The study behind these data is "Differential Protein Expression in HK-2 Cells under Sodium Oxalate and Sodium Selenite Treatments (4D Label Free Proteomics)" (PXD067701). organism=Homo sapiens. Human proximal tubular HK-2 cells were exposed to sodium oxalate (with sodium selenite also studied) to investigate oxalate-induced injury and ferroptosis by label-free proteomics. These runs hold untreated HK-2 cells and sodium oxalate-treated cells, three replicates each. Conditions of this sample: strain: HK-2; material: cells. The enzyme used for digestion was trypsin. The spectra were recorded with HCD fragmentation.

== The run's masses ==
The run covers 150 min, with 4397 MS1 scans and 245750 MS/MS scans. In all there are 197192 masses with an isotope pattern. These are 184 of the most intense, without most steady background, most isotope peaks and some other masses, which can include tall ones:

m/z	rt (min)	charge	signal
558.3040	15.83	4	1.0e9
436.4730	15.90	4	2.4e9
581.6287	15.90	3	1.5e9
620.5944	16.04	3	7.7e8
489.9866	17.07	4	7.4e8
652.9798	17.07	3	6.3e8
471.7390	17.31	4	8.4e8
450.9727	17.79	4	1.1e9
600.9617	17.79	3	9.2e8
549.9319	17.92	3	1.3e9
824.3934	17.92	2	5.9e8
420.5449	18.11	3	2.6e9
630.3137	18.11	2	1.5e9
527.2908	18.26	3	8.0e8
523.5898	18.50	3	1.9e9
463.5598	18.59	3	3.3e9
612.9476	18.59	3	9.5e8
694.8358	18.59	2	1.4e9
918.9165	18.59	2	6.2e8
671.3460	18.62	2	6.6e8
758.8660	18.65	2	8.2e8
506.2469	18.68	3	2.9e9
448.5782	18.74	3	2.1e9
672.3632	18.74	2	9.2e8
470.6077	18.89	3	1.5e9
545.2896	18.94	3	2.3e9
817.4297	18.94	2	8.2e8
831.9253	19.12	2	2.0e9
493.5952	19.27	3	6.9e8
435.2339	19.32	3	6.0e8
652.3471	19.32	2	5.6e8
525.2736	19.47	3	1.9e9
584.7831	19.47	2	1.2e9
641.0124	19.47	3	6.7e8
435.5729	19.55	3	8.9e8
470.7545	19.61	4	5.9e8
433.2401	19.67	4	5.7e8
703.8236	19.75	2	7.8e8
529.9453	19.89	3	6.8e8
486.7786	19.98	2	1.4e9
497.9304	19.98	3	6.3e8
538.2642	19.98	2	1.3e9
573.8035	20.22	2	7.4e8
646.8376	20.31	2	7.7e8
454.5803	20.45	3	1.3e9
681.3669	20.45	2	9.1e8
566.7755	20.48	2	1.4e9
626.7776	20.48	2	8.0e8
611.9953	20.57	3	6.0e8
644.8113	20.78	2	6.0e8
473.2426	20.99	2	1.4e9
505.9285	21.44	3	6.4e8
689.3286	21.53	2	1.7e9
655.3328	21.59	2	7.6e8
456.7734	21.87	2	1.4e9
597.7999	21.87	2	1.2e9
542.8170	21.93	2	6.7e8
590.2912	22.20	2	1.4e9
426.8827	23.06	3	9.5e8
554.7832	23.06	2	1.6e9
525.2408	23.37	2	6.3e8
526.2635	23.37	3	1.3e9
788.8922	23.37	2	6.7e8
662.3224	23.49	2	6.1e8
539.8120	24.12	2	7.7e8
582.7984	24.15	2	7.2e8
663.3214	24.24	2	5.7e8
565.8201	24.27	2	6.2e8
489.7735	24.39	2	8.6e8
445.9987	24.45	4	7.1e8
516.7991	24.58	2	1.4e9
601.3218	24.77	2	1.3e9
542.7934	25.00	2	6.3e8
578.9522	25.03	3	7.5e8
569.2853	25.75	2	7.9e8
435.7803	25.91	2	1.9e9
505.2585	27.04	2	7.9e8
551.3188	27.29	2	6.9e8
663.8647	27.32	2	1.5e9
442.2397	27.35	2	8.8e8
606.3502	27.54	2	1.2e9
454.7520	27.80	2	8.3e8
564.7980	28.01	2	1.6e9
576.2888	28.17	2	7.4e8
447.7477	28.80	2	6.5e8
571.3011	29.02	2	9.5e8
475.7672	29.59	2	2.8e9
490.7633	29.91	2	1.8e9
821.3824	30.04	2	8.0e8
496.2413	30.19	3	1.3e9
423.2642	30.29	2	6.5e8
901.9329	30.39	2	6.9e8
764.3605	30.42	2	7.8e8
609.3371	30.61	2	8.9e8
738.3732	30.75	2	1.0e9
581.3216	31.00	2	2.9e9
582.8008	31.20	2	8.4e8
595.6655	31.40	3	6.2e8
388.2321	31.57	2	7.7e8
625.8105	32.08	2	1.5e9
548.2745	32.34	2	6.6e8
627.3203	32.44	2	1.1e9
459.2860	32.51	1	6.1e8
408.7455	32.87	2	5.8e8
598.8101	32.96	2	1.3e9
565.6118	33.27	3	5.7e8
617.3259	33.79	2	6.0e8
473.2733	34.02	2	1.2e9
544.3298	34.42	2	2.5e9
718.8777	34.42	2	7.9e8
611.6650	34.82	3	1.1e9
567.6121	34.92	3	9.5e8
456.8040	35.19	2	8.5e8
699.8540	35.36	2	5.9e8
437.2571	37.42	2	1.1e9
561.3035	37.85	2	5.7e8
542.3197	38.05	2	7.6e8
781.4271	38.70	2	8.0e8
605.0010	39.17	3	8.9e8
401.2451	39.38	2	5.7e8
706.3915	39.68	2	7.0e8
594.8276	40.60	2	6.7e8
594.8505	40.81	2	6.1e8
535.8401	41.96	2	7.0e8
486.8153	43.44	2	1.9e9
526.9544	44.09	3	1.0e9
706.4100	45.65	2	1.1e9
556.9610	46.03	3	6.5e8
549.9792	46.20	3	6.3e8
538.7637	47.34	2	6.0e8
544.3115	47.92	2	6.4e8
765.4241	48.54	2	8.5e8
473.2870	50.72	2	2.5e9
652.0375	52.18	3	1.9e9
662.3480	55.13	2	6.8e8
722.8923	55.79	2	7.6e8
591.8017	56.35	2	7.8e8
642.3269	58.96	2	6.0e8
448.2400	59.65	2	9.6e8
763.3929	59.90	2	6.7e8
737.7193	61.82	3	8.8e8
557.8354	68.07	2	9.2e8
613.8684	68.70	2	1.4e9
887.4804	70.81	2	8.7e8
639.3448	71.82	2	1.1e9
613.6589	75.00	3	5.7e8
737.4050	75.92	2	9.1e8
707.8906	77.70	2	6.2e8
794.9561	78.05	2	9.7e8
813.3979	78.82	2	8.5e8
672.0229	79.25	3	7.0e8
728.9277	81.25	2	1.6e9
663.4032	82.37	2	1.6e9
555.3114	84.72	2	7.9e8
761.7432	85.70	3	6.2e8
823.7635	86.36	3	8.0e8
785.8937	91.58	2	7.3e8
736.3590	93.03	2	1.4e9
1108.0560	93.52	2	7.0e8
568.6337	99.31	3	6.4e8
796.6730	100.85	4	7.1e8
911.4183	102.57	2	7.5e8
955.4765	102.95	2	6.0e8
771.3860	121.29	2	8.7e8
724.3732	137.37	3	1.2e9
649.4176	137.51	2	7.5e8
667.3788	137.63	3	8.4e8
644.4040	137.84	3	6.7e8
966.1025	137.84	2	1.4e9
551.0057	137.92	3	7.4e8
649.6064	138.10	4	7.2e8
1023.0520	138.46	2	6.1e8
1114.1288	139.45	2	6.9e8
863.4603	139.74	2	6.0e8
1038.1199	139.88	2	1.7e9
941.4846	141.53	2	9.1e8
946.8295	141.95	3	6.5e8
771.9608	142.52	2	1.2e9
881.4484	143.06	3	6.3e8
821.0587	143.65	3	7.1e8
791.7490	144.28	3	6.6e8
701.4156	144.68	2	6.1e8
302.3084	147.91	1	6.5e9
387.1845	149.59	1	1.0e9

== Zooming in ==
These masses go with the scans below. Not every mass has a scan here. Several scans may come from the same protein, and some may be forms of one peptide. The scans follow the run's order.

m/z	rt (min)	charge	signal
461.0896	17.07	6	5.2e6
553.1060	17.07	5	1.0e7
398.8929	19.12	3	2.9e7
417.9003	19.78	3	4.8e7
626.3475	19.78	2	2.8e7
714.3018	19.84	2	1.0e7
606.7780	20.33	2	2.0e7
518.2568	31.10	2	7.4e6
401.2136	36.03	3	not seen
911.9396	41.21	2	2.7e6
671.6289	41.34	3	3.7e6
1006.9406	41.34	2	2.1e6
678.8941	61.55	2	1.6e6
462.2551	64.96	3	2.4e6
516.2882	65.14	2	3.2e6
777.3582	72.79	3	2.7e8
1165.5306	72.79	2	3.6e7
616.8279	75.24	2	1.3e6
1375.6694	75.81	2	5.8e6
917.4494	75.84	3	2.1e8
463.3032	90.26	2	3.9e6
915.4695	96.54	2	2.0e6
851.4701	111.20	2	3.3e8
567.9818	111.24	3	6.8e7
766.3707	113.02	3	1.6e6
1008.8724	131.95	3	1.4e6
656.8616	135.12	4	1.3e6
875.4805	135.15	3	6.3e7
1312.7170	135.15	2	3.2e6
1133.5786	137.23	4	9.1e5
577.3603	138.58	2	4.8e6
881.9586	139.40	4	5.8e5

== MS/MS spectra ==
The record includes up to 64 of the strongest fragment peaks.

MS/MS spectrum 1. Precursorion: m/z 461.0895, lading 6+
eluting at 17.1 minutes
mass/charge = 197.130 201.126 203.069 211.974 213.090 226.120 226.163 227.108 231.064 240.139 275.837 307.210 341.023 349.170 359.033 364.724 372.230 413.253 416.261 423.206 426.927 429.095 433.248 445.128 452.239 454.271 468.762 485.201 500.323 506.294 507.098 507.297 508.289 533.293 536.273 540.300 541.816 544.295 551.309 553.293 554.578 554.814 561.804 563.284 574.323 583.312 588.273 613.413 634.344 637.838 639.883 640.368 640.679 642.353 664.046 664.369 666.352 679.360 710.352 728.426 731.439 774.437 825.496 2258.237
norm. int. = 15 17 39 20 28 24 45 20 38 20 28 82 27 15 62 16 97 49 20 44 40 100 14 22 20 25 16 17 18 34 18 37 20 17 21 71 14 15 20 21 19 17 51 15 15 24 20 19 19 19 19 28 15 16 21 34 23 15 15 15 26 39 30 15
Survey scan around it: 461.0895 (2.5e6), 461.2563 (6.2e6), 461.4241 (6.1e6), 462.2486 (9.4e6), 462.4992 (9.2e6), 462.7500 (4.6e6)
Ion assignments:
203.069 → a2
231.064 → b2
275.837 → y7(3+)
307.210 → y5(2+)
364.724 → y6(2+)
372.230 → y3
413.253 → y7(2+)
426.927 → y11(3+)
454.271 → internal-EVKP
468.762 → y8-H2O(2+)
500.323 → y4
541.816 → y9(2+)
613.413 → y5
639.883 → y11(2+)
664.046 → y17(3+)
666.352 → internal-PVKEPD
710.352 → internal-PKPEEE
825.496 → y7
Top hit: DDSTKPKPEEEVKPVKEPDIKPQK
Assignment confidence: 90%
Source protein: BRO1 domain-containing protein BROX (BROX, Q5VW32)

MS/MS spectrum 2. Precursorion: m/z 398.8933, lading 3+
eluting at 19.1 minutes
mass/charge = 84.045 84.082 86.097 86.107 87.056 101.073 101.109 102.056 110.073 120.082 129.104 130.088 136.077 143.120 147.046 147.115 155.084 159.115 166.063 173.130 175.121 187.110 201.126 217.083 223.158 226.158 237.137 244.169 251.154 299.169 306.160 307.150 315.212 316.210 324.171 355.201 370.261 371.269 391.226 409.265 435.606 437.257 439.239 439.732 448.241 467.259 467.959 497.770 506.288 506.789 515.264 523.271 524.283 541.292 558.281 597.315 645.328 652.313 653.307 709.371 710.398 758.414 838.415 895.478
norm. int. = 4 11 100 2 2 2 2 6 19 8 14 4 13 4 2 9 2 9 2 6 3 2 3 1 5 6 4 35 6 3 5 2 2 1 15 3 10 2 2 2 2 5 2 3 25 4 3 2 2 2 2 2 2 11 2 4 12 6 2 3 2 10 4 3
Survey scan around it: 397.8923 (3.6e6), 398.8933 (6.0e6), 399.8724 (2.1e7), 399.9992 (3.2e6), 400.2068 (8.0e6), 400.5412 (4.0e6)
Ion assignments:
84.045 → E-H2O immonium
84.082 → K-NH3 immonium
86.097 → L/I immonium
87.056 → N immonium
101.109 → K immonium
102.056 → E immonium
110.073 → H immonium
129.104 → y1-H2O
130.088 → y1-NH3
147.115 → y1
173.130 → a2
187.110 → y3(2+)
201.126 → b2
223.158 → internal-HI-CO
226.158 → y2-H2O
237.137 → internal-VH
244.169 → y2
251.154 → internal-HI
306.160 → internal-SVH-H2O
324.171 → internal-SVH
355.201 → y3-H2O
437.257 → b4
439.239 → y8-H2O(2+)
448.241 → y8(2+)
541.292 → y10(2+)
645.328 → y6
758.414 → y7
895.478 → y8
Top hit: ISVHISNAEPK
Assignment confidence: 99%
Source protein: TAR DNA-binding protein 43 (TARDBP, Q13148)

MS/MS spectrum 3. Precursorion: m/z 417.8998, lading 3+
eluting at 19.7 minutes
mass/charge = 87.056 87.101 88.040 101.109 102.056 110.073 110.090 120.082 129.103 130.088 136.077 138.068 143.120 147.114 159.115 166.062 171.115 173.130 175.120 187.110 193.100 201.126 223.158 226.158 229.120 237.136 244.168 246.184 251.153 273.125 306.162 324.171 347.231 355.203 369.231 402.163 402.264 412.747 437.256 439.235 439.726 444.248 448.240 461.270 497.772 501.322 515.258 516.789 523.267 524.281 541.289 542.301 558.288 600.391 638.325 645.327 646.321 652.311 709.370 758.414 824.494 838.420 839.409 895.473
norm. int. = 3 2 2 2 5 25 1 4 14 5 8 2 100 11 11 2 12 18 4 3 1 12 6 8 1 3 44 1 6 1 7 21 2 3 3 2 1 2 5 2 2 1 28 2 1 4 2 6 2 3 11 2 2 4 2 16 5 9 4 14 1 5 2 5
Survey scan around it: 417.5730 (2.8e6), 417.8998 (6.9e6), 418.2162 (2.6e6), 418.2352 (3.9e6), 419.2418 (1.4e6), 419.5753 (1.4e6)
Against scan 2, the neutral mass is about 57.02 Da heavier. Shared peaks include that scan's y1, y2, y3(2+), y6, y7, y8, y8(2+) and y10(2+).
Ion assignments:
87.056 → N immonium
101.109 → K immonium
102.056 → E immonium
110.073 → H immonium
129.103 → y1-H2O
130.088 → y1-NH3
143.120 → a2
147.114 → y1
171.115 → b2
173.130 → internal-IS-CO
187.110 → y3(2+)
201.126 → internal-IS
223.158 → internal-HI-CO
226.158 → y2-H2O
237.136 → internal-VH
244.168 → y2
251.153 → internal-HI
306.162 → internal-SVH-H2O
324.171 → internal-SVH
355.203 → y3-H2O
402.163 → internal-SNAE
437.256 → internal-ISVH
439.235 → y8-H2O(2+)
439.726 → y8-NH3(2+)
444.248 → y4
448.240 → y8(2+)
497.772 → y9(2+)
541.289 → y10(2+)
645.327 → y6
758.414 → y7
895.473 → y8
Top hit: GISVHISNAEPK
Assignment confidence: 99%
Source protein: TAR DNA-binding protein 43 (TARDBP, Q13148)

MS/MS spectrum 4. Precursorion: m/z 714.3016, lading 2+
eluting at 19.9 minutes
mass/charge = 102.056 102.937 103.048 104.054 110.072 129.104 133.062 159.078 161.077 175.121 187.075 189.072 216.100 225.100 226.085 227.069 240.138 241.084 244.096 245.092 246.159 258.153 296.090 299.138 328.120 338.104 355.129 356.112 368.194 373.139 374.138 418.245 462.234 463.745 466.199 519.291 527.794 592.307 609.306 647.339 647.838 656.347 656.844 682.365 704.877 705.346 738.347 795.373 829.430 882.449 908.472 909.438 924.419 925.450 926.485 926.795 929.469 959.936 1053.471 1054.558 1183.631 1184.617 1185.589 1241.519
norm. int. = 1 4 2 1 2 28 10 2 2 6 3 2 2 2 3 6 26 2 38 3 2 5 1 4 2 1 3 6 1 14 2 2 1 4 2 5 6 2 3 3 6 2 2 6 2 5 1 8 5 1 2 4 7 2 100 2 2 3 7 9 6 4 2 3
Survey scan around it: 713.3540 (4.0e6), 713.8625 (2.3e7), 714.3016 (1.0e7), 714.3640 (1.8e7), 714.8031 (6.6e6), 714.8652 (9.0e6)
Ion assignments:
102.056 → E immonium
104.054 → M immonium
159.078 → a2
175.121 → y1
187.075 → b2
216.100 → a3
226.085 → b3-H2O
244.096 → b3
246.159 → y2
462.234 → y4
609.306 → y5
738.347 → y6
795.373 → y7
924.419 → y8
1053.471 → y9
1241.519 → y11
Top hit: GEGMEEGEFSEAR
Assignment confidence: 98%
Source protein: Tubulin alpha-1B chain (TUBA1B, P68363) (or a close relative)

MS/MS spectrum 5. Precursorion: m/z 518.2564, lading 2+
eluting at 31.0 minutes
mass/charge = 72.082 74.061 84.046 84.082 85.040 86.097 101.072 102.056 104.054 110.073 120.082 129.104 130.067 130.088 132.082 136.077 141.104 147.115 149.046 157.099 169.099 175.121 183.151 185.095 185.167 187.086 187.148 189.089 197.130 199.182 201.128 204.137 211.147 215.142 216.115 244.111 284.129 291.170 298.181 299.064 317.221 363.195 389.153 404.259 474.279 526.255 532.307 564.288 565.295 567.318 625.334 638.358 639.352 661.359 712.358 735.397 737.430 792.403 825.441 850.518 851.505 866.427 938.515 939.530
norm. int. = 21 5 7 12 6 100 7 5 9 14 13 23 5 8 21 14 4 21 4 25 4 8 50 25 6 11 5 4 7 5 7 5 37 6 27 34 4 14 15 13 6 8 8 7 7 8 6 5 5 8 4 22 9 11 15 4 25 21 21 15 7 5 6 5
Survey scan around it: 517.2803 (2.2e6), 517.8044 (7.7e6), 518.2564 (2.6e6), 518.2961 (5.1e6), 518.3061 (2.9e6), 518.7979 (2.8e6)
Ion assignments:
84.046 → E-H2O immonium
84.082 → K-NH3 immonium
86.097 → L/I immonium
101.072 → Q immonium
102.056 → E immonium
104.054 → M immonium
129.104 → y1-H2O
130.088 → y1-NH3
147.115 → y1
204.137 → y2
216.115 → a2
244.111 → b2
291.170 → y3
389.153 → internal-MEQ
404.259 → y4
661.359 → y6
792.403 → y7
Top hit: GWMEQISGK
Assignment confidence: 99%
Source protein: Heterochromatin protein 1-binding protein 3 (HP1BP3, Q5SSJ5)

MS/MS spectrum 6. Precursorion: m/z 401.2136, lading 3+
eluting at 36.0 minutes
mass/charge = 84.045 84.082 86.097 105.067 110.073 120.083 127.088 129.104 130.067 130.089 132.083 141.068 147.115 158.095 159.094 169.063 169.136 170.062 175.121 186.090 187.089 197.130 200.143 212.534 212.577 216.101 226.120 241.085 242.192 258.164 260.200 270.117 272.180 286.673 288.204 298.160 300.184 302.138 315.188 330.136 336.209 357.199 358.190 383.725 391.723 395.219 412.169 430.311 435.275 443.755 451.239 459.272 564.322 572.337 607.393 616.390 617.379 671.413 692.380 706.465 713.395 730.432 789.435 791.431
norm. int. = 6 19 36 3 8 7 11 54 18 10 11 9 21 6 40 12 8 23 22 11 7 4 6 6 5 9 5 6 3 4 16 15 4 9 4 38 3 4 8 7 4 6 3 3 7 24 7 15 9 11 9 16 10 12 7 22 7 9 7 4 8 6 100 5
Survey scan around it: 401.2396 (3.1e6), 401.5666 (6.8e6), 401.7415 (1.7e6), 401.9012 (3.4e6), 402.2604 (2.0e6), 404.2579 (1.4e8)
Ion assignments:
84.045 → E-H2O immonium
86.097 → L/I immonium
110.073 → H immonium
120.083 → F immonium
158.095 → y1-NH3
159.094 → W immonium
175.121 → y1
286.673 → y4(2+)
288.204 → y2
336.209 → y5(2+)
391.723 → y6-NH3(2+)
435.275 → y3
443.755 → y7(2+)
572.337 → y4
671.413 → y5
Top hit: EWSQVHFLR
Assignment confidence: 90%
Source protein: Lysosome membrane protein 2 (SCARB2, Q14108)

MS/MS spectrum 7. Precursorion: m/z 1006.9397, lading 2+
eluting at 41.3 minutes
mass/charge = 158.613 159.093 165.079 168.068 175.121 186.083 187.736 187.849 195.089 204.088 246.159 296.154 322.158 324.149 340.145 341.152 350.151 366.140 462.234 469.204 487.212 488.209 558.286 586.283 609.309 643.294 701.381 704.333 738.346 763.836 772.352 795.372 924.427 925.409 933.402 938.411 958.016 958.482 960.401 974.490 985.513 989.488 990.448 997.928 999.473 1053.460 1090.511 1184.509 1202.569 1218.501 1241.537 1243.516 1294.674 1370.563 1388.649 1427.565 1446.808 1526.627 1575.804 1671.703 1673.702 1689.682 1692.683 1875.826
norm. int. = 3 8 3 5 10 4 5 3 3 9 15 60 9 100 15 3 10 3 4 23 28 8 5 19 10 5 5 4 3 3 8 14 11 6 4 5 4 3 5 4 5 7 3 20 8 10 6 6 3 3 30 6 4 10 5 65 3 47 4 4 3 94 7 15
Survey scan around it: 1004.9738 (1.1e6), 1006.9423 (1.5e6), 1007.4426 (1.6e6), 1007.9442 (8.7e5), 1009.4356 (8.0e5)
Compared with scan 4, this peptide measures about 585.28 Da heavier. Shared peaks include that scan's y2, y4, y5, y6, y7, y8, y9 and y11. Shifted by that mass: that scan's b2 to 772.352 (b6 here).
Ion assignments:
159.093 → W immonium
175.121 → y1
246.159 → y2
296.154 → a2
322.158 → internal-WY-CO
324.149 → b2
350.151 → internal-WY
462.234 → y4
469.204 → b3-H2O
487.212 → b3
558.286 → a4
586.283 → b4
609.309 → y5
643.294 → b5
738.346 → y6
763.836 → y14(2+)
772.352 → b6
795.372 → y7
924.427 → y8
938.411 → y16(2+)
960.401 → b8
997.928 → prec-H2O(2+)
1053.460 → y9
1184.509 → y10
1218.501 → b10
1241.537 → y11
1370.563 → y12
1427.565 → y13
1526.627 → y14
1671.703 → y15-H2O
1875.826 → y16
Top hit: HWYVGEGMEEGEFSEAR
Assignment confidence: 99%
Source protein: Tubulin alpha-1B chain (TUBA1B, P68363) (or a close relative)

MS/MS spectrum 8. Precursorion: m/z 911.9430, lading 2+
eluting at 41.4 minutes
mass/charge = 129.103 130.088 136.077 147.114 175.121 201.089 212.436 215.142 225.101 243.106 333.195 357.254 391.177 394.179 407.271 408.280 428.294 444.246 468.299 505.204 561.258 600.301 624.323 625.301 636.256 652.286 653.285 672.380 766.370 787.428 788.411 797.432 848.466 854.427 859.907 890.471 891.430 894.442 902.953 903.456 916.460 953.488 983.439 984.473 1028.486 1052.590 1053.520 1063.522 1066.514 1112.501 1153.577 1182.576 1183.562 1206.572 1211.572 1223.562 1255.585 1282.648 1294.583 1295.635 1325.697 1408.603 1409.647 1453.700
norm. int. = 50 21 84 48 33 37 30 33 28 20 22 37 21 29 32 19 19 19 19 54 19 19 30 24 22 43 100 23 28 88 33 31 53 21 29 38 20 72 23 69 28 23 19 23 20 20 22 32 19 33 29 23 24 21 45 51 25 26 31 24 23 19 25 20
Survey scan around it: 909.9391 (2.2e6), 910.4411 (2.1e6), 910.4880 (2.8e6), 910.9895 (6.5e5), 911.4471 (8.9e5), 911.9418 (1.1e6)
Ion assignments:
129.103 → y1-H2O
130.088 → y1-NH3
147.114 → y1
201.089 → b2
600.301 → b6
787.428 → y7
916.460 → y8
1063.522 → y9
1223.562 → y10
1294.583 → y11
Top hit: AEITNAC[+57.0215]FEPANQMVK
Assignment confidence: 90%
Source protein: Tubulin alpha-1B chain (TUBA1B, P68363) (or a close relative)

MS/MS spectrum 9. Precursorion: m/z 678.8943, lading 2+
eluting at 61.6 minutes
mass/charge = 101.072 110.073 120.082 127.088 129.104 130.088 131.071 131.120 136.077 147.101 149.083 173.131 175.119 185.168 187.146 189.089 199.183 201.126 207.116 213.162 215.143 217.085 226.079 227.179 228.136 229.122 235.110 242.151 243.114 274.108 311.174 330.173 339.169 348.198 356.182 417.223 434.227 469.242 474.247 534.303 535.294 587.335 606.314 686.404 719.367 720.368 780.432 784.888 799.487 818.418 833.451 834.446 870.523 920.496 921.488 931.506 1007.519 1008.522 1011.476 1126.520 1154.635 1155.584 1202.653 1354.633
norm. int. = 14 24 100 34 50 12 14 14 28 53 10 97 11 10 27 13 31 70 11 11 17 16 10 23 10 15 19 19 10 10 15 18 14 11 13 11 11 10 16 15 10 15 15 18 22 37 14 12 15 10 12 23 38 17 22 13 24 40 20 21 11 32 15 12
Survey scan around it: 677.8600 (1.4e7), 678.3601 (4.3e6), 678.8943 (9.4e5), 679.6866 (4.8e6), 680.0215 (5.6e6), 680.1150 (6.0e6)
Ion assignments:
175.119 → y1
417.223 → y5
469.242 → b5-H2O
474.247 → y6
587.335 → y7
686.404 → y8
799.487 → y9
870.523 → y10
Top hit: TGNTIALVLGGGGAR
Assignment confidence: 90%
Source protein: Patatin-like phospholipase domain-containing protein 6 (PNPLA6, Q8IY17)

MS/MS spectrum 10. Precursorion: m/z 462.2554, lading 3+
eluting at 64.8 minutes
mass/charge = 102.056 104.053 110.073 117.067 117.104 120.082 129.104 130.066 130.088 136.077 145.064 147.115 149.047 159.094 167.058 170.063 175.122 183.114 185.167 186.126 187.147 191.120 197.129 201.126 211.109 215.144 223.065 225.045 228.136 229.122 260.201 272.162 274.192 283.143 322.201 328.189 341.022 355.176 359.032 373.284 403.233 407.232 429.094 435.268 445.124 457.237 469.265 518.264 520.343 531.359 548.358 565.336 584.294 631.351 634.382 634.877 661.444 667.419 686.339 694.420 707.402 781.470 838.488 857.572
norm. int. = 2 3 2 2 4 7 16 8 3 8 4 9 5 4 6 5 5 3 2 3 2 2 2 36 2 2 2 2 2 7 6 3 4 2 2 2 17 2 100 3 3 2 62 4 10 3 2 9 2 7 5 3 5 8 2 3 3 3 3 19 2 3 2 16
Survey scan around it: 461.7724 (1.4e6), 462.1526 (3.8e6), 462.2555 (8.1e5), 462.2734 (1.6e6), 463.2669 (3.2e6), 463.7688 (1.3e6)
Ion assignments:
102.056 → E immonium
175.122 → y1
274.192 → y2
328.189 → b3
403.233 → y3
407.232 → y7-H2O(2+)
457.237 → b4
518.264 → y4
631.351 → y5
Top hit: VDLEPTVIDEVR
Assignment confidence: 70%
Also possible: IDLEPTVVDEVR - 15%
Another sequence also explains some of the peaks.
Source protein: Tubulin alpha-1B chain (TUBA1B, P68363) (or a close relative), if the peptide is right

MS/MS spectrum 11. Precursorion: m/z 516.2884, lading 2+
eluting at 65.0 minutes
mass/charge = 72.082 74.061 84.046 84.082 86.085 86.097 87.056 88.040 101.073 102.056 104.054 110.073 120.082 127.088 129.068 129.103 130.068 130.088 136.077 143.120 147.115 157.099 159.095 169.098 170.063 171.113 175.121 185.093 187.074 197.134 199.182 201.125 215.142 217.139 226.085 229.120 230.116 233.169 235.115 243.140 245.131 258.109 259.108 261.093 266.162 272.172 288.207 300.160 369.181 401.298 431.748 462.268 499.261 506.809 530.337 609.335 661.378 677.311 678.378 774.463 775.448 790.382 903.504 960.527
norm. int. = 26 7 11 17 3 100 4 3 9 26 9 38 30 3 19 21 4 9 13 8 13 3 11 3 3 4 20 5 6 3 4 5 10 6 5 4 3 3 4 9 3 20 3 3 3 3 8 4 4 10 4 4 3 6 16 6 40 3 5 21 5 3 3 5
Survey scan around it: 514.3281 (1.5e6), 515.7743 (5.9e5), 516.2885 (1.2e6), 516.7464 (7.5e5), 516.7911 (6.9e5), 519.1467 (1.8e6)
Ion assignments:
84.046 → E-H2O immonium
86.097 → L/I immonium
101.073 → a2
102.056 → E immonium
104.054 → M immonium
129.068 → b2
175.121 → y1
187.074 → internal-GE
230.116 → a3
258.109 → b3
261.093 → internal-ME
288.207 → y2
300.160 → internal-GEL
401.298 → y3
530.337 → y4
661.378 → y5
774.463 → y6
903.504 → y7
960.527 → y8
Top hit: AGELMELIR
Assignment confidence: 99%
Source protein: Translation initiation factor eIF2B subunit beta (EIF2B2, P49770)

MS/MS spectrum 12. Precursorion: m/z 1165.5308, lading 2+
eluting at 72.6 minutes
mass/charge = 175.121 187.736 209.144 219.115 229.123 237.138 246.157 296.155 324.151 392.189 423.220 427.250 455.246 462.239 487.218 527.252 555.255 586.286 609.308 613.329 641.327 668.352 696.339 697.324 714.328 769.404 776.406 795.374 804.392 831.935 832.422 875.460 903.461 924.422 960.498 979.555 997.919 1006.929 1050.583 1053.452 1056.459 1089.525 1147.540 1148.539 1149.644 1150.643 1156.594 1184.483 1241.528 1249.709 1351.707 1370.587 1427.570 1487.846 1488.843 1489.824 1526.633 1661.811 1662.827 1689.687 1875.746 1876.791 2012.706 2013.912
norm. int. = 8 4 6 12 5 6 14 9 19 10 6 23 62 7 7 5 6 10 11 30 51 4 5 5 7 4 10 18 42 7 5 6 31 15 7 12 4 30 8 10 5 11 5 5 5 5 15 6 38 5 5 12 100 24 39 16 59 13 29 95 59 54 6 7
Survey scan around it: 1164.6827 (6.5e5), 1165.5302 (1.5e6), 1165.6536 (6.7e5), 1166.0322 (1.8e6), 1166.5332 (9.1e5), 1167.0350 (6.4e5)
Compared with scan 7, this peptide measures about 317.18 Da heavier. The peaks in common include scan 7's y7, y8, y9, y10, y11, y12, y13 and y14. Shifted by that mass: that scan's b2 to 641.327 (b5 here), b3 to 804.392 (b6 here), b4 to 903.461 (b7 here), b5 to 960.498 (b8 here), b6 to 1089.525 (b9 here).
Ion assignments:
175.121 → y1
209.144 → internal-VH-CO
219.115 → b2
237.138 → internal-VH
246.157 → y2
296.155 → internal-HW-CO
324.151 → internal-HW
423.220 → internal-VHW
427.250 → a4
455.246 → b4
462.239 → y4
586.286 → internal-VHWY
609.308 → y5
613.329 → a5
641.327 → b5
795.374 → y7
804.392 → b6
875.460 → a7
903.461 → b7
924.422 → y8
960.498 → b8
997.919 → y17-H2O(2+)
1006.929 → y17(2+)
1053.452 → y9
1056.459 → y18(2+)
1089.525 → b9
1184.483 → y10
1241.528 → y11
1370.587 → y12
1427.570 → y13
1526.633 → y14
1689.687 → y15
Top hit: AFVHWYVGEGMEEGEFSEAR
Assignment confidence: 99%
Source protein: Tubulin alpha-1B chain (TUBA1B, P68363) (or a close relative)

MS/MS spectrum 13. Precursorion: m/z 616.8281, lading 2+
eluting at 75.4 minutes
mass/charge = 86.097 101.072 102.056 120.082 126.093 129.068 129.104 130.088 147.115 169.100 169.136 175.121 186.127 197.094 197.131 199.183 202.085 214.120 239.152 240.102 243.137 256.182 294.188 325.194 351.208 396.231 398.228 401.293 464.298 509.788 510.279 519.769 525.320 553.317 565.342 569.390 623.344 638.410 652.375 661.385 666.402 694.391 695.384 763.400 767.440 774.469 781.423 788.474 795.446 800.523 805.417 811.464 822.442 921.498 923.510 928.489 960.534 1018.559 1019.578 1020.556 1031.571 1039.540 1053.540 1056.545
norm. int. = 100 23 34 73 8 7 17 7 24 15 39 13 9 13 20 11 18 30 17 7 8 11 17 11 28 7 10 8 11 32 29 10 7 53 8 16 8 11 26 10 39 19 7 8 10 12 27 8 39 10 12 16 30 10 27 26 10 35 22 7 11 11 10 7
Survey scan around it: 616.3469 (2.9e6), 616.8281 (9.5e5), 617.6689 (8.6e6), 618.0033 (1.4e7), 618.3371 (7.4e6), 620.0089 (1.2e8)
Relative to scan 11, this peptide measures about 201.08 Da heavier. Shared peaks include that scan's y1, y3, y5, y6 and y8.
Ion assignments:
86.097 → L/I immonium
102.056 → E immonium
175.121 → y1
202.085 → b2
401.293 → y3
661.385 → y5
774.469 → y6
960.534 → y8
1031.571 → y9
Top hit: SNAGELMELIR
Assignment confidence: 75%
Also possible: something unlisted - 25%
Source protein: Translation initiation factor eIF2B subunit beta (EIF2B2, P49770), if the peptide is right

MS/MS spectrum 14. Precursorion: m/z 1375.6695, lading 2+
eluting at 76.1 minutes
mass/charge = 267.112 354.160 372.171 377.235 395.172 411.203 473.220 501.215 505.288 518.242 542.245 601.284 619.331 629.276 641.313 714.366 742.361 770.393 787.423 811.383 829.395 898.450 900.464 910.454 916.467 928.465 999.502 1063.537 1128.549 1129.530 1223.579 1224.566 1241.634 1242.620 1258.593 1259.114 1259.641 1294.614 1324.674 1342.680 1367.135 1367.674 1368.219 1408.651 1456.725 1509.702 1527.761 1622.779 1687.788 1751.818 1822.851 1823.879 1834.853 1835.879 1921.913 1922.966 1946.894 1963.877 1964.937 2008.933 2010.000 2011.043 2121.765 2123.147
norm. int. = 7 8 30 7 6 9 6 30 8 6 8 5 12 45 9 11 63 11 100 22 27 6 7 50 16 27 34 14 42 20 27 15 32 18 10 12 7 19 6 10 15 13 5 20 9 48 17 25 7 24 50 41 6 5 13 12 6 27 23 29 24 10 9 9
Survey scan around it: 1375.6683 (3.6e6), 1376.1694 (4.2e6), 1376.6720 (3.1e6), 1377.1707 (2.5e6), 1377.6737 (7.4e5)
Against scan 8, this peptide measures about 927.45 Da heavier. The peaks in common include that scan's y7, y8, y9 and y10. Moved by the same mass: that scan's b2 to 1128.549 (b10 here), b6 to 1527.761 (b14 here).
Ion assignments:
267.112 → internal-HE
354.160 → b3-H2O
372.171 → b3
395.172 → internal-HEQ
411.203 → internal-PANQ
473.220 → a4
501.215 → b4
505.288 → y4
542.245 → internal-PANQM
601.284 → a5
619.331 → y5
629.276 → b5
641.313 → internal-PANQMV
714.366 → a6
742.361 → b6
770.393 → y7-NH3
787.423 → y7
811.383 → b7-H2O
829.395 → b7
898.450 → y8-H2O
900.464 → a8
910.454 → b8-H2O
916.467 → y8
928.465 → b8
999.502 → b9
1063.537 → y9
1128.549 → b10
1223.579 → y10
1241.634 → b11
1294.614 → y11
1324.674 → b12-H2O
1342.680 → b12
1408.651 → y12
1456.725 → b13
1509.702 → y13
1527.761 → b14
1622.779 → y14
1687.788 → b15
1751.818 → y15
1834.853 → b16
1946.894 → b17-NH3
Top hit: AYHEQLSVAEITNAC[+57.0215]FEPANQMVK
Assignment confidence: 99%
Source protein: Tubulin alpha-1B chain (TUBA1B, P68363) (or a close relative)

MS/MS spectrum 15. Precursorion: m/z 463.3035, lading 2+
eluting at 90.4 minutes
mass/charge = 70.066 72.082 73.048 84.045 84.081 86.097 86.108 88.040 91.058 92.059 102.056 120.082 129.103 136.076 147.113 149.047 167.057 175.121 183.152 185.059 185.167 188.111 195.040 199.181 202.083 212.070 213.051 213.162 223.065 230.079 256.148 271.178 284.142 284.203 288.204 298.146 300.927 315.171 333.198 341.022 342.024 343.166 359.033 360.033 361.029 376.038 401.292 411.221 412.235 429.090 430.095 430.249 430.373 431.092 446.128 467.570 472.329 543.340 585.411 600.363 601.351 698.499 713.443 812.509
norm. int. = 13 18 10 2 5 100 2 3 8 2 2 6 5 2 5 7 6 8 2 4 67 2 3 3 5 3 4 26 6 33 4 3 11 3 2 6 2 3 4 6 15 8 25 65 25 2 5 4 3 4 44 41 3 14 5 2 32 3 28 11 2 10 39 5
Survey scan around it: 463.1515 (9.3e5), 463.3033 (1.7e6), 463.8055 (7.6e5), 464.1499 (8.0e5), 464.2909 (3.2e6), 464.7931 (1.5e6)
Ion assignments:
70.066 → P immonium
72.082 → V immonium
84.081 → K-NH3 immonium
86.097 → L/I immonium
129.103 → y1-H2O
147.113 → y1
185.167 → a2
213.162 → b2
256.148 → internal-PW-CO
284.142 → internal-PW
333.198 → y2
430.249 → y3
543.340 → y4
600.363 → y5
713.443 → y6
812.509 → y7
Top hit: IVLGLPWK
Assignment confidence: 99%
Source protein: TAR DNA-binding protein 43 (TARDBP, Q13148)

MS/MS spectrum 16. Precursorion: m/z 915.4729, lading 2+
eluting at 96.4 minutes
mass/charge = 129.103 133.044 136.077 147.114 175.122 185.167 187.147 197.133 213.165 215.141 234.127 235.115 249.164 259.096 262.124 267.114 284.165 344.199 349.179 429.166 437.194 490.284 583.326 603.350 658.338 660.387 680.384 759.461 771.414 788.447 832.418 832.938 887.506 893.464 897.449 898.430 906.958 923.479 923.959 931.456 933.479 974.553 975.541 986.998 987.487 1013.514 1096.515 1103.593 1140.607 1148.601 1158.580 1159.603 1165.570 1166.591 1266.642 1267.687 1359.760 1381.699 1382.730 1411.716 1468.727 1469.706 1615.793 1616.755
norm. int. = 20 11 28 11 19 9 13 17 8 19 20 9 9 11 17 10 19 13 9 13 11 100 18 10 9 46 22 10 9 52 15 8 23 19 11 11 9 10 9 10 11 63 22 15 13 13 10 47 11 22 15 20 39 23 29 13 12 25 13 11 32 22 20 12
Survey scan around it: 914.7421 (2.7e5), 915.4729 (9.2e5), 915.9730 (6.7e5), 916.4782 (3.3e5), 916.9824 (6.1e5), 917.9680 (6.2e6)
Ion assignments:
136.077 → Y immonium
175.122 → y1
187.147 → a2
197.133 → b2-H2O
215.141 → b2
344.199 → b3-H2O
490.284 → y4
660.387 → y6
771.414 → y7-NH3
788.447 → y7
887.506 → y8
906.958 → prec-NH3(2+)
974.553 → y9
1103.593 → y10
1266.642 → y11
1381.699 → y12
1468.727 → y13
1615.793 → y14
Top hit: ITFSDYESVQGLPAFR
Assignment confidence: 99%
Source protein: Lysosome membrane protein 2 (SCARB2, Q14108)

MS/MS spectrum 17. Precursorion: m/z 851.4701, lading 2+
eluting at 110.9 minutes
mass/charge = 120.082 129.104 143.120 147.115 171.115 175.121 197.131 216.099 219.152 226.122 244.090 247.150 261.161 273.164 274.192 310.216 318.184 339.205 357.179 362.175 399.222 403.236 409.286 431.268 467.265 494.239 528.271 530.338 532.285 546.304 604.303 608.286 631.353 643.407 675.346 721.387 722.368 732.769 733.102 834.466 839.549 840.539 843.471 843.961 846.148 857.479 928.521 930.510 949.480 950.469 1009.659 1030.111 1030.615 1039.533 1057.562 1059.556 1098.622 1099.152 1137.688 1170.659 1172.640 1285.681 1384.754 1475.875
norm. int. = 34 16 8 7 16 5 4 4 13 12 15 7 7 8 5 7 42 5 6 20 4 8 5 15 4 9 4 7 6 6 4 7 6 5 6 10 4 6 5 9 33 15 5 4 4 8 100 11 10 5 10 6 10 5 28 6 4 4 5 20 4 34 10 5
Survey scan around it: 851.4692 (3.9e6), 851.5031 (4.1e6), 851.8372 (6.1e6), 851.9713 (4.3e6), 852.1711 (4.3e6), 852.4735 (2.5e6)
Ion assignments:
120.082 → F immonium
143.120 → a2
171.115 → b2
175.121 → y1
219.152 → internal-VF-CO
247.150 → internal-VF
274.192 → y2
318.184 → b3
362.175 → internal-FVD
403.236 → y3
532.285 → b5
631.353 → y5
928.521 → y8
1057.562 → y9
1170.659 → y10
1285.681 → y11
1384.754 → y12
Top hit: AVFVDLEPTVIDEVR
Assignment confidence: 99%
Source protein: Tubulin alpha-1B chain (TUBA1B, P68363) (or a close relative)
Probable co-eluting peptide: NELHNLLDKPQLQGIPVLVLGNK [z=3] - y1 147.115, y2 261.161, b3 357.179, y4 431.268, y5 530.338, b5 608.286, y8 839.549, y10 1009.659

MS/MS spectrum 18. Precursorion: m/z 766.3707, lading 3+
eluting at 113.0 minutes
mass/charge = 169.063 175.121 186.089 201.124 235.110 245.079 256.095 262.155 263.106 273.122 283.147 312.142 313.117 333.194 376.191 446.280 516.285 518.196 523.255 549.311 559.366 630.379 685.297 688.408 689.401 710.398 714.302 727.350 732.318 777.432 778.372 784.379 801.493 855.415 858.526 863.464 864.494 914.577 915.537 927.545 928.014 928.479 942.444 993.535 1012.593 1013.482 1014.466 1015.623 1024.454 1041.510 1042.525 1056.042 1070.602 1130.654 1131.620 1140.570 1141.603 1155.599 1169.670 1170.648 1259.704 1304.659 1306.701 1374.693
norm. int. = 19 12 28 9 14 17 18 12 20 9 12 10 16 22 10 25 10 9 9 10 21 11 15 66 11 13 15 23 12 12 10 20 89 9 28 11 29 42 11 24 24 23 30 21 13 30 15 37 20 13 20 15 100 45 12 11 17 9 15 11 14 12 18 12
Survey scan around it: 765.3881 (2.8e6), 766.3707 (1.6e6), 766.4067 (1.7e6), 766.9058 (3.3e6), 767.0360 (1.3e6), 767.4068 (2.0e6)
Ion assignments:
523.255 → y4
727.350 → y6
855.415 → y7
942.444 → y8
1013.482 → y9
1024.454 → b9
Top hit: FVC[+57.0215]QSSSIDFLASQGFDFNK
Assignment confidence: 90%
Source protein: Poly(A)-specific ribonuclease PARN (PARN, O95453)

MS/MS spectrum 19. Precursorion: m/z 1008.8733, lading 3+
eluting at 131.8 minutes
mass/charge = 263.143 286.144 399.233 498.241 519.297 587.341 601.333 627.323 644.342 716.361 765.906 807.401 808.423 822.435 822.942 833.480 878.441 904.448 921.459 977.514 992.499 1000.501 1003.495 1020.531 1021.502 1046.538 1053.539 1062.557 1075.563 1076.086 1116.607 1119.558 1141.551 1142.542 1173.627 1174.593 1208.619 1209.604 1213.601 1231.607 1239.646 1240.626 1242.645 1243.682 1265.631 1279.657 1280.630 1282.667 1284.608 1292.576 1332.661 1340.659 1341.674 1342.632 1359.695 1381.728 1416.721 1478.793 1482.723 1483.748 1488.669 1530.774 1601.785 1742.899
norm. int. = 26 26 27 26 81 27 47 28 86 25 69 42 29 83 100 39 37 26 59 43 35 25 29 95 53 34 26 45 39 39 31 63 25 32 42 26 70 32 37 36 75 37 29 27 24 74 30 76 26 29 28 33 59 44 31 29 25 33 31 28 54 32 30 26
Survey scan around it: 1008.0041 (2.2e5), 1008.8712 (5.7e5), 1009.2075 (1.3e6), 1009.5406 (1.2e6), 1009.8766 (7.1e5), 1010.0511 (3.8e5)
Ion assignments:
644.342 → y5
807.401 → y6
822.435 → b16(2+)
822.942 → b16(2+) isotope
833.480 → b8
921.459 → y7
1003.495 → y8-NH3
1020.531 → y8
1116.607 → b11
1119.558 → y9
1173.627 → b12
1239.646 → b23(2+)
1265.631 → y10-NH3
1282.667 → y10
1341.674 → b13-H2O
1359.695 → b13
1381.728 → y11
1416.721 → b14
1530.774 → b15
1742.899 → b17
Top hit: LVEGILHAPDAGWGNLVYVVNYPK[+43.0058]DNK
Assignment confidence: 60%
Also possible: LVEGILHAPDAGWGNLVYVVNYPKDNK[+43.0058] - 20%; something unlisted - 20%
The doubt is over which residue is modified.
Source protein: TAR DNA-binding protein 43 (TARDBP, Q13148), if the peptide is right

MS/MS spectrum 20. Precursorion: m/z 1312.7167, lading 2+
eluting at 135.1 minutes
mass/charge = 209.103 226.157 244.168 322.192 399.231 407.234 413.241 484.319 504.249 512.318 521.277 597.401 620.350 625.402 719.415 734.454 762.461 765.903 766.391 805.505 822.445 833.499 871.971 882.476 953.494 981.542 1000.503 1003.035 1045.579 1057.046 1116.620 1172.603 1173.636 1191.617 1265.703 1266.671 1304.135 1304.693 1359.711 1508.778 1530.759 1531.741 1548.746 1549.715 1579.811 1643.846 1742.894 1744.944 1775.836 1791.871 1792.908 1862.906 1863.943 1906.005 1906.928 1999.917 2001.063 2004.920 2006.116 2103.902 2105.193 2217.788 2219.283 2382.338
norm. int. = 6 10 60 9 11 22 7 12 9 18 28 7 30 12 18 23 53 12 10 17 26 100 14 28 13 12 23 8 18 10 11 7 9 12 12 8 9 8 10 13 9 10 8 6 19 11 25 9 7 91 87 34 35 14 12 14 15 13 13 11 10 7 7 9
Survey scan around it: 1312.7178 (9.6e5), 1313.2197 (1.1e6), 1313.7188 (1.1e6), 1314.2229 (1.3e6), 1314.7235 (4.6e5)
Ion assignments:
209.103 → internal-HA
226.157 → y2-H2O
244.168 → y2
322.192 → internal-LHA
399.231 → b4
407.234 → y3
413.241 → internal-EGIL
484.319 → a5
504.249 → y4-NH3
512.318 → b5
521.277 → y4
597.401 → a6
620.350 → y5
625.402 → b6
719.415 → y6
762.461 → b7
765.903 → b15(2+)
805.505 → a8
822.445 → b16(2+)
833.499 → b8
871.971 → b17(2+)
882.476 → y7
953.494 → b18(2+)
981.542 → y8
1000.503 → y18(2+)
1003.035 → b19(2+)
1045.579 → b10
1057.046 → y19(2+)
1116.620 → b11
1173.636 → b12
1191.617 → y10-NH3
1265.703 → y11
1359.711 → b13
1508.778 → y13
1530.759 → b15
1579.811 → y14
1643.846 → b16
1742.894 → b17
1791.871 → y16
1906.005 → b18
Top hit: LVEGILHAPDAGWGNLVYVVNYPK
Assignment confidence: 99%
Source protein: TAR DNA-binding protein 43 (TARDBP, Q13148)

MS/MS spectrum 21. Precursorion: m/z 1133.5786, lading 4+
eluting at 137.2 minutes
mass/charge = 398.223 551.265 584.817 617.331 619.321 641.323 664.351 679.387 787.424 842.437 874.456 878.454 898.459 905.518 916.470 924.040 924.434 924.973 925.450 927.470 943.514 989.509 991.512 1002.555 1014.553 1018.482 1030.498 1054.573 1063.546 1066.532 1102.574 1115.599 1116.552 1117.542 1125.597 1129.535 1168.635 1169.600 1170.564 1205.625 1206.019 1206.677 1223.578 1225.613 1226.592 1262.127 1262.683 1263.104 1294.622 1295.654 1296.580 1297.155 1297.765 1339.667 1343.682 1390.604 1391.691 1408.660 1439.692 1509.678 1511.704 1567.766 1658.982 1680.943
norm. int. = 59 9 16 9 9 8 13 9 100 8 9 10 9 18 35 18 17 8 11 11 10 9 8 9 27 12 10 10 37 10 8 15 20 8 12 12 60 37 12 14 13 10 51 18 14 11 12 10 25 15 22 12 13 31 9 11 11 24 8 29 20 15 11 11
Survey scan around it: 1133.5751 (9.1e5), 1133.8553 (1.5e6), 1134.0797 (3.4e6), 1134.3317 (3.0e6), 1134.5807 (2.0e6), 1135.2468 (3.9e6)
Ion assignments: -
Top hit: unknown

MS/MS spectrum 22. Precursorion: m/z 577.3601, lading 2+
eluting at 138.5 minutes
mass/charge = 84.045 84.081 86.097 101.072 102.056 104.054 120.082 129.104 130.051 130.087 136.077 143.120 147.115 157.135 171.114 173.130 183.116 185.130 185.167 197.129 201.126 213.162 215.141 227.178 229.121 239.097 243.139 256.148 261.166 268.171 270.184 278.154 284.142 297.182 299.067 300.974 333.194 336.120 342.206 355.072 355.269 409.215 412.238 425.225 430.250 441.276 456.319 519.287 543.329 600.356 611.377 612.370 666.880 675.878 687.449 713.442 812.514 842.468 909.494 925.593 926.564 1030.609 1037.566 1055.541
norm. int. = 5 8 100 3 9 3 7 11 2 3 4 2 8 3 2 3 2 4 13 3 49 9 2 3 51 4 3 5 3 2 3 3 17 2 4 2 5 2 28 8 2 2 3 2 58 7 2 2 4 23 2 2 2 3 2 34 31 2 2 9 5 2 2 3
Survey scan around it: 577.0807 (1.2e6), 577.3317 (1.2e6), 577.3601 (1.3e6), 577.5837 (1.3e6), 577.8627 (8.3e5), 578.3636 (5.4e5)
Compared with scan 15, the neutral mass is about 228.11 Da heavier. Recurring here: that scan's y1, y2, y3, y4, y5, y6 and y7. Shifted by that mass: that scan's b2 to 441.276 (b4 here).
Ion assignments:
84.081 → K-NH3 immonium
86.097 → L/I immonium
129.104 → y1-H2O
130.087 → y1-NH3
143.120 → internal-LG-CO
147.115 → y1
171.114 → internal-LG
185.167 → internal-IV-CO
201.126 → a2
213.162 → internal-IV
227.178 → internal-LI
229.121 → b2
256.148 → internal-PW-CO
268.171 → internal-GLP
270.184 → internal-VLG
284.142 → internal-PW
333.194 → y2
342.206 → b3
412.238 → y3-H2O
430.250 → y3
441.276 → b4
543.329 → y4
600.356 → y5
611.377 → b6
713.442 → y6
812.514 → y7
925.593 → y8
Top hit: DLIVLGLPWK
Assignment confidence: 99%
Source protein: TAR DNA-binding protein 43 (TARDBP, Q13148)

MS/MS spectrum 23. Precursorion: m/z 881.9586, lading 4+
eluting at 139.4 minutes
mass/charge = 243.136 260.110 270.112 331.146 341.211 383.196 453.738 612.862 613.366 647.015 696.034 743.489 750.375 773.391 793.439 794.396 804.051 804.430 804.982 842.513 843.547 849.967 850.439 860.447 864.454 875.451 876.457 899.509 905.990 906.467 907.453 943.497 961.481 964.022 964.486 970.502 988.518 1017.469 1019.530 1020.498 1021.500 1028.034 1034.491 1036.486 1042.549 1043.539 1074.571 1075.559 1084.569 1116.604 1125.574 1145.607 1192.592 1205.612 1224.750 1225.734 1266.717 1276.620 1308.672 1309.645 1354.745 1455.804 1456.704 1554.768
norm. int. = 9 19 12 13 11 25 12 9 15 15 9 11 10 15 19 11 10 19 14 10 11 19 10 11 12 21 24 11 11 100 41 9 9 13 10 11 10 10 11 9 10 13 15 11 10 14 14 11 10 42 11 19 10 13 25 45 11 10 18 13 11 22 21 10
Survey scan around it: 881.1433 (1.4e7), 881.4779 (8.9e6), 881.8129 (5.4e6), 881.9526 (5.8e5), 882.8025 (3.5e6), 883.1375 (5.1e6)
Ion assignments:
453.738 → y8(2+)
647.015 → b17(3+)
696.034 → b18(3+)
750.375 → b19(3+)
905.990 → b16(2+)
906.467 → y8
961.481 → b17-NH3(2+)
964.486 → y24(3+)
1019.530 → y9
1043.539 → b18(2+)
1116.604 → y10
1276.620 → y11
Top hit: LVIGHNMLLDVMHTVHQFYC[+57.0215]PLPADLSEFK
Assignment confidence: 90%
Source protein: Poly(A)-specific ribonuclease PARN (PARN, O95453)

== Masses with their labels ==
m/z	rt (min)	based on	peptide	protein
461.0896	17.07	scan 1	DDSTKPKPEEEVKPVKEPDIKPQK	BROX
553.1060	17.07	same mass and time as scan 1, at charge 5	DDSTKPKPEEEVKPVKEPDIKPQK	BROX
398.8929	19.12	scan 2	ISVHISNAEPK	TARDBP
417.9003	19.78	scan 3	GISVHISNAEPK	TARDBP
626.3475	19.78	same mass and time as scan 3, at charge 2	GISVHISNAEPK	TARDBP
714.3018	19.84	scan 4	GEGMEEGEFSEAR	TUBA1B (or a close relative)
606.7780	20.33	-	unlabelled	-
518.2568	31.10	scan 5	GWMEQISGK	HP1BP3
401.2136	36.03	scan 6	EWSQVHFLR	SCARB2
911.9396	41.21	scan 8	AEITNAC[+57.0215]FEPANQMVK	TUBA1B (or a close relative)
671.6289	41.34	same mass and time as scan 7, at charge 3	HWYVGEGMEEGEFSEAR	TUBA1B (or a close relative)
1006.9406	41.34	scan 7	HWYVGEGMEEGEFSEAR	TUBA1B (or a close relative)
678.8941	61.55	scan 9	TGNTIALVLGGGGAR	PNPLA6
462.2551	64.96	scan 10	VDLEPTVIDEVR (uncertain)	TUBA1B (or a close relative), if the peptide is right
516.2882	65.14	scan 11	AGELMELIR	EIF2B2
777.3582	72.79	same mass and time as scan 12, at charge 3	AFVHWYVGEGMEEGEFSEAR	TUBA1B (or a close relative)
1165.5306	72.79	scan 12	AFVHWYVGEGMEEGEFSEAR	TUBA1B (or a close relative)
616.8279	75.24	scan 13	SNAGELMELIR (uncertain)	EIF2B2, if the peptide is right
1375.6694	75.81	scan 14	AYHEQLSVAEITNAC[+57.0215]FEPANQMVK	TUBA1B (or a close relative)
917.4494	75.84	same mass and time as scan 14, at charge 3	AYHEQLSVAEITNAC[+57.0215]FEPANQMVK	TUBA1B (or a close relative)
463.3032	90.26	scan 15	IVLGLPWK	TARDBP
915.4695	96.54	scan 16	ITFSDYESVQGLPAFR	SCARB2
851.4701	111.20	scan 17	AVFVDLEPTVIDEVR	TUBA1B (or a close relative)
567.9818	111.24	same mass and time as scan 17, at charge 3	AVFVDLEPTVIDEVR	TUBA1B (or a close relative)
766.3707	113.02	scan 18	FVC[+57.0215]QSSSIDFLASQGFDFNK	PARN
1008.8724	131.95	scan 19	LVEGILHAPDAGWGNLVYVVNYPK[+43.0058]DNK (uncertain)	TARDBP, if the peptide is right
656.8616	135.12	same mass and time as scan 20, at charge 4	LVEGILHAPDAGWGNLVYVVNYPK	TARDBP
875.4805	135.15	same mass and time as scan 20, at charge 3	LVEGILHAPDAGWGNLVYVVNYPK	TARDBP
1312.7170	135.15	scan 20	LVEGILHAPDAGWGNLVYVVNYPK	TARDBP
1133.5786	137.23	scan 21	unlabelled	-
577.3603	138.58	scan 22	DLIVLGLPWK	TARDBP
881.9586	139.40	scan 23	LVIGHNMLLDVMHTVHQFYC[+57.0215]PLPADLSEFK	PARN

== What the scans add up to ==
- Scans 2, 3, 15, 20 and 22: 5 peptides of TAR DNA-binding protein 43 (TARDBP, Q13148). These scans cover residues 56-79, 105-114 and 252-263 of its 414 residues. Scan 19 may belong here too.
- Scans 4, 7, 8, 12, 14 and 17: 6 peptides of Tubulin alpha-1B chain (TUBA1B, P68363). These scans cover residues 65-79, 281-304 and 403-422 of its 451 residues. Each could also come from a close relative. Scan 10 may belong here too.
- Scans 6 and 16: 2 peptides of Lysosome membrane protein 2 (SCARB2, Q14108). These scans cover residues 145-153 and 279-294 of its 478 residues.
- Scans 18 and 23: 2 peptides of Poly(A)-specific ribonuclease PARN (PARN, O95453). These scans cover residues 106-125 and 283-312 of its 639 residues.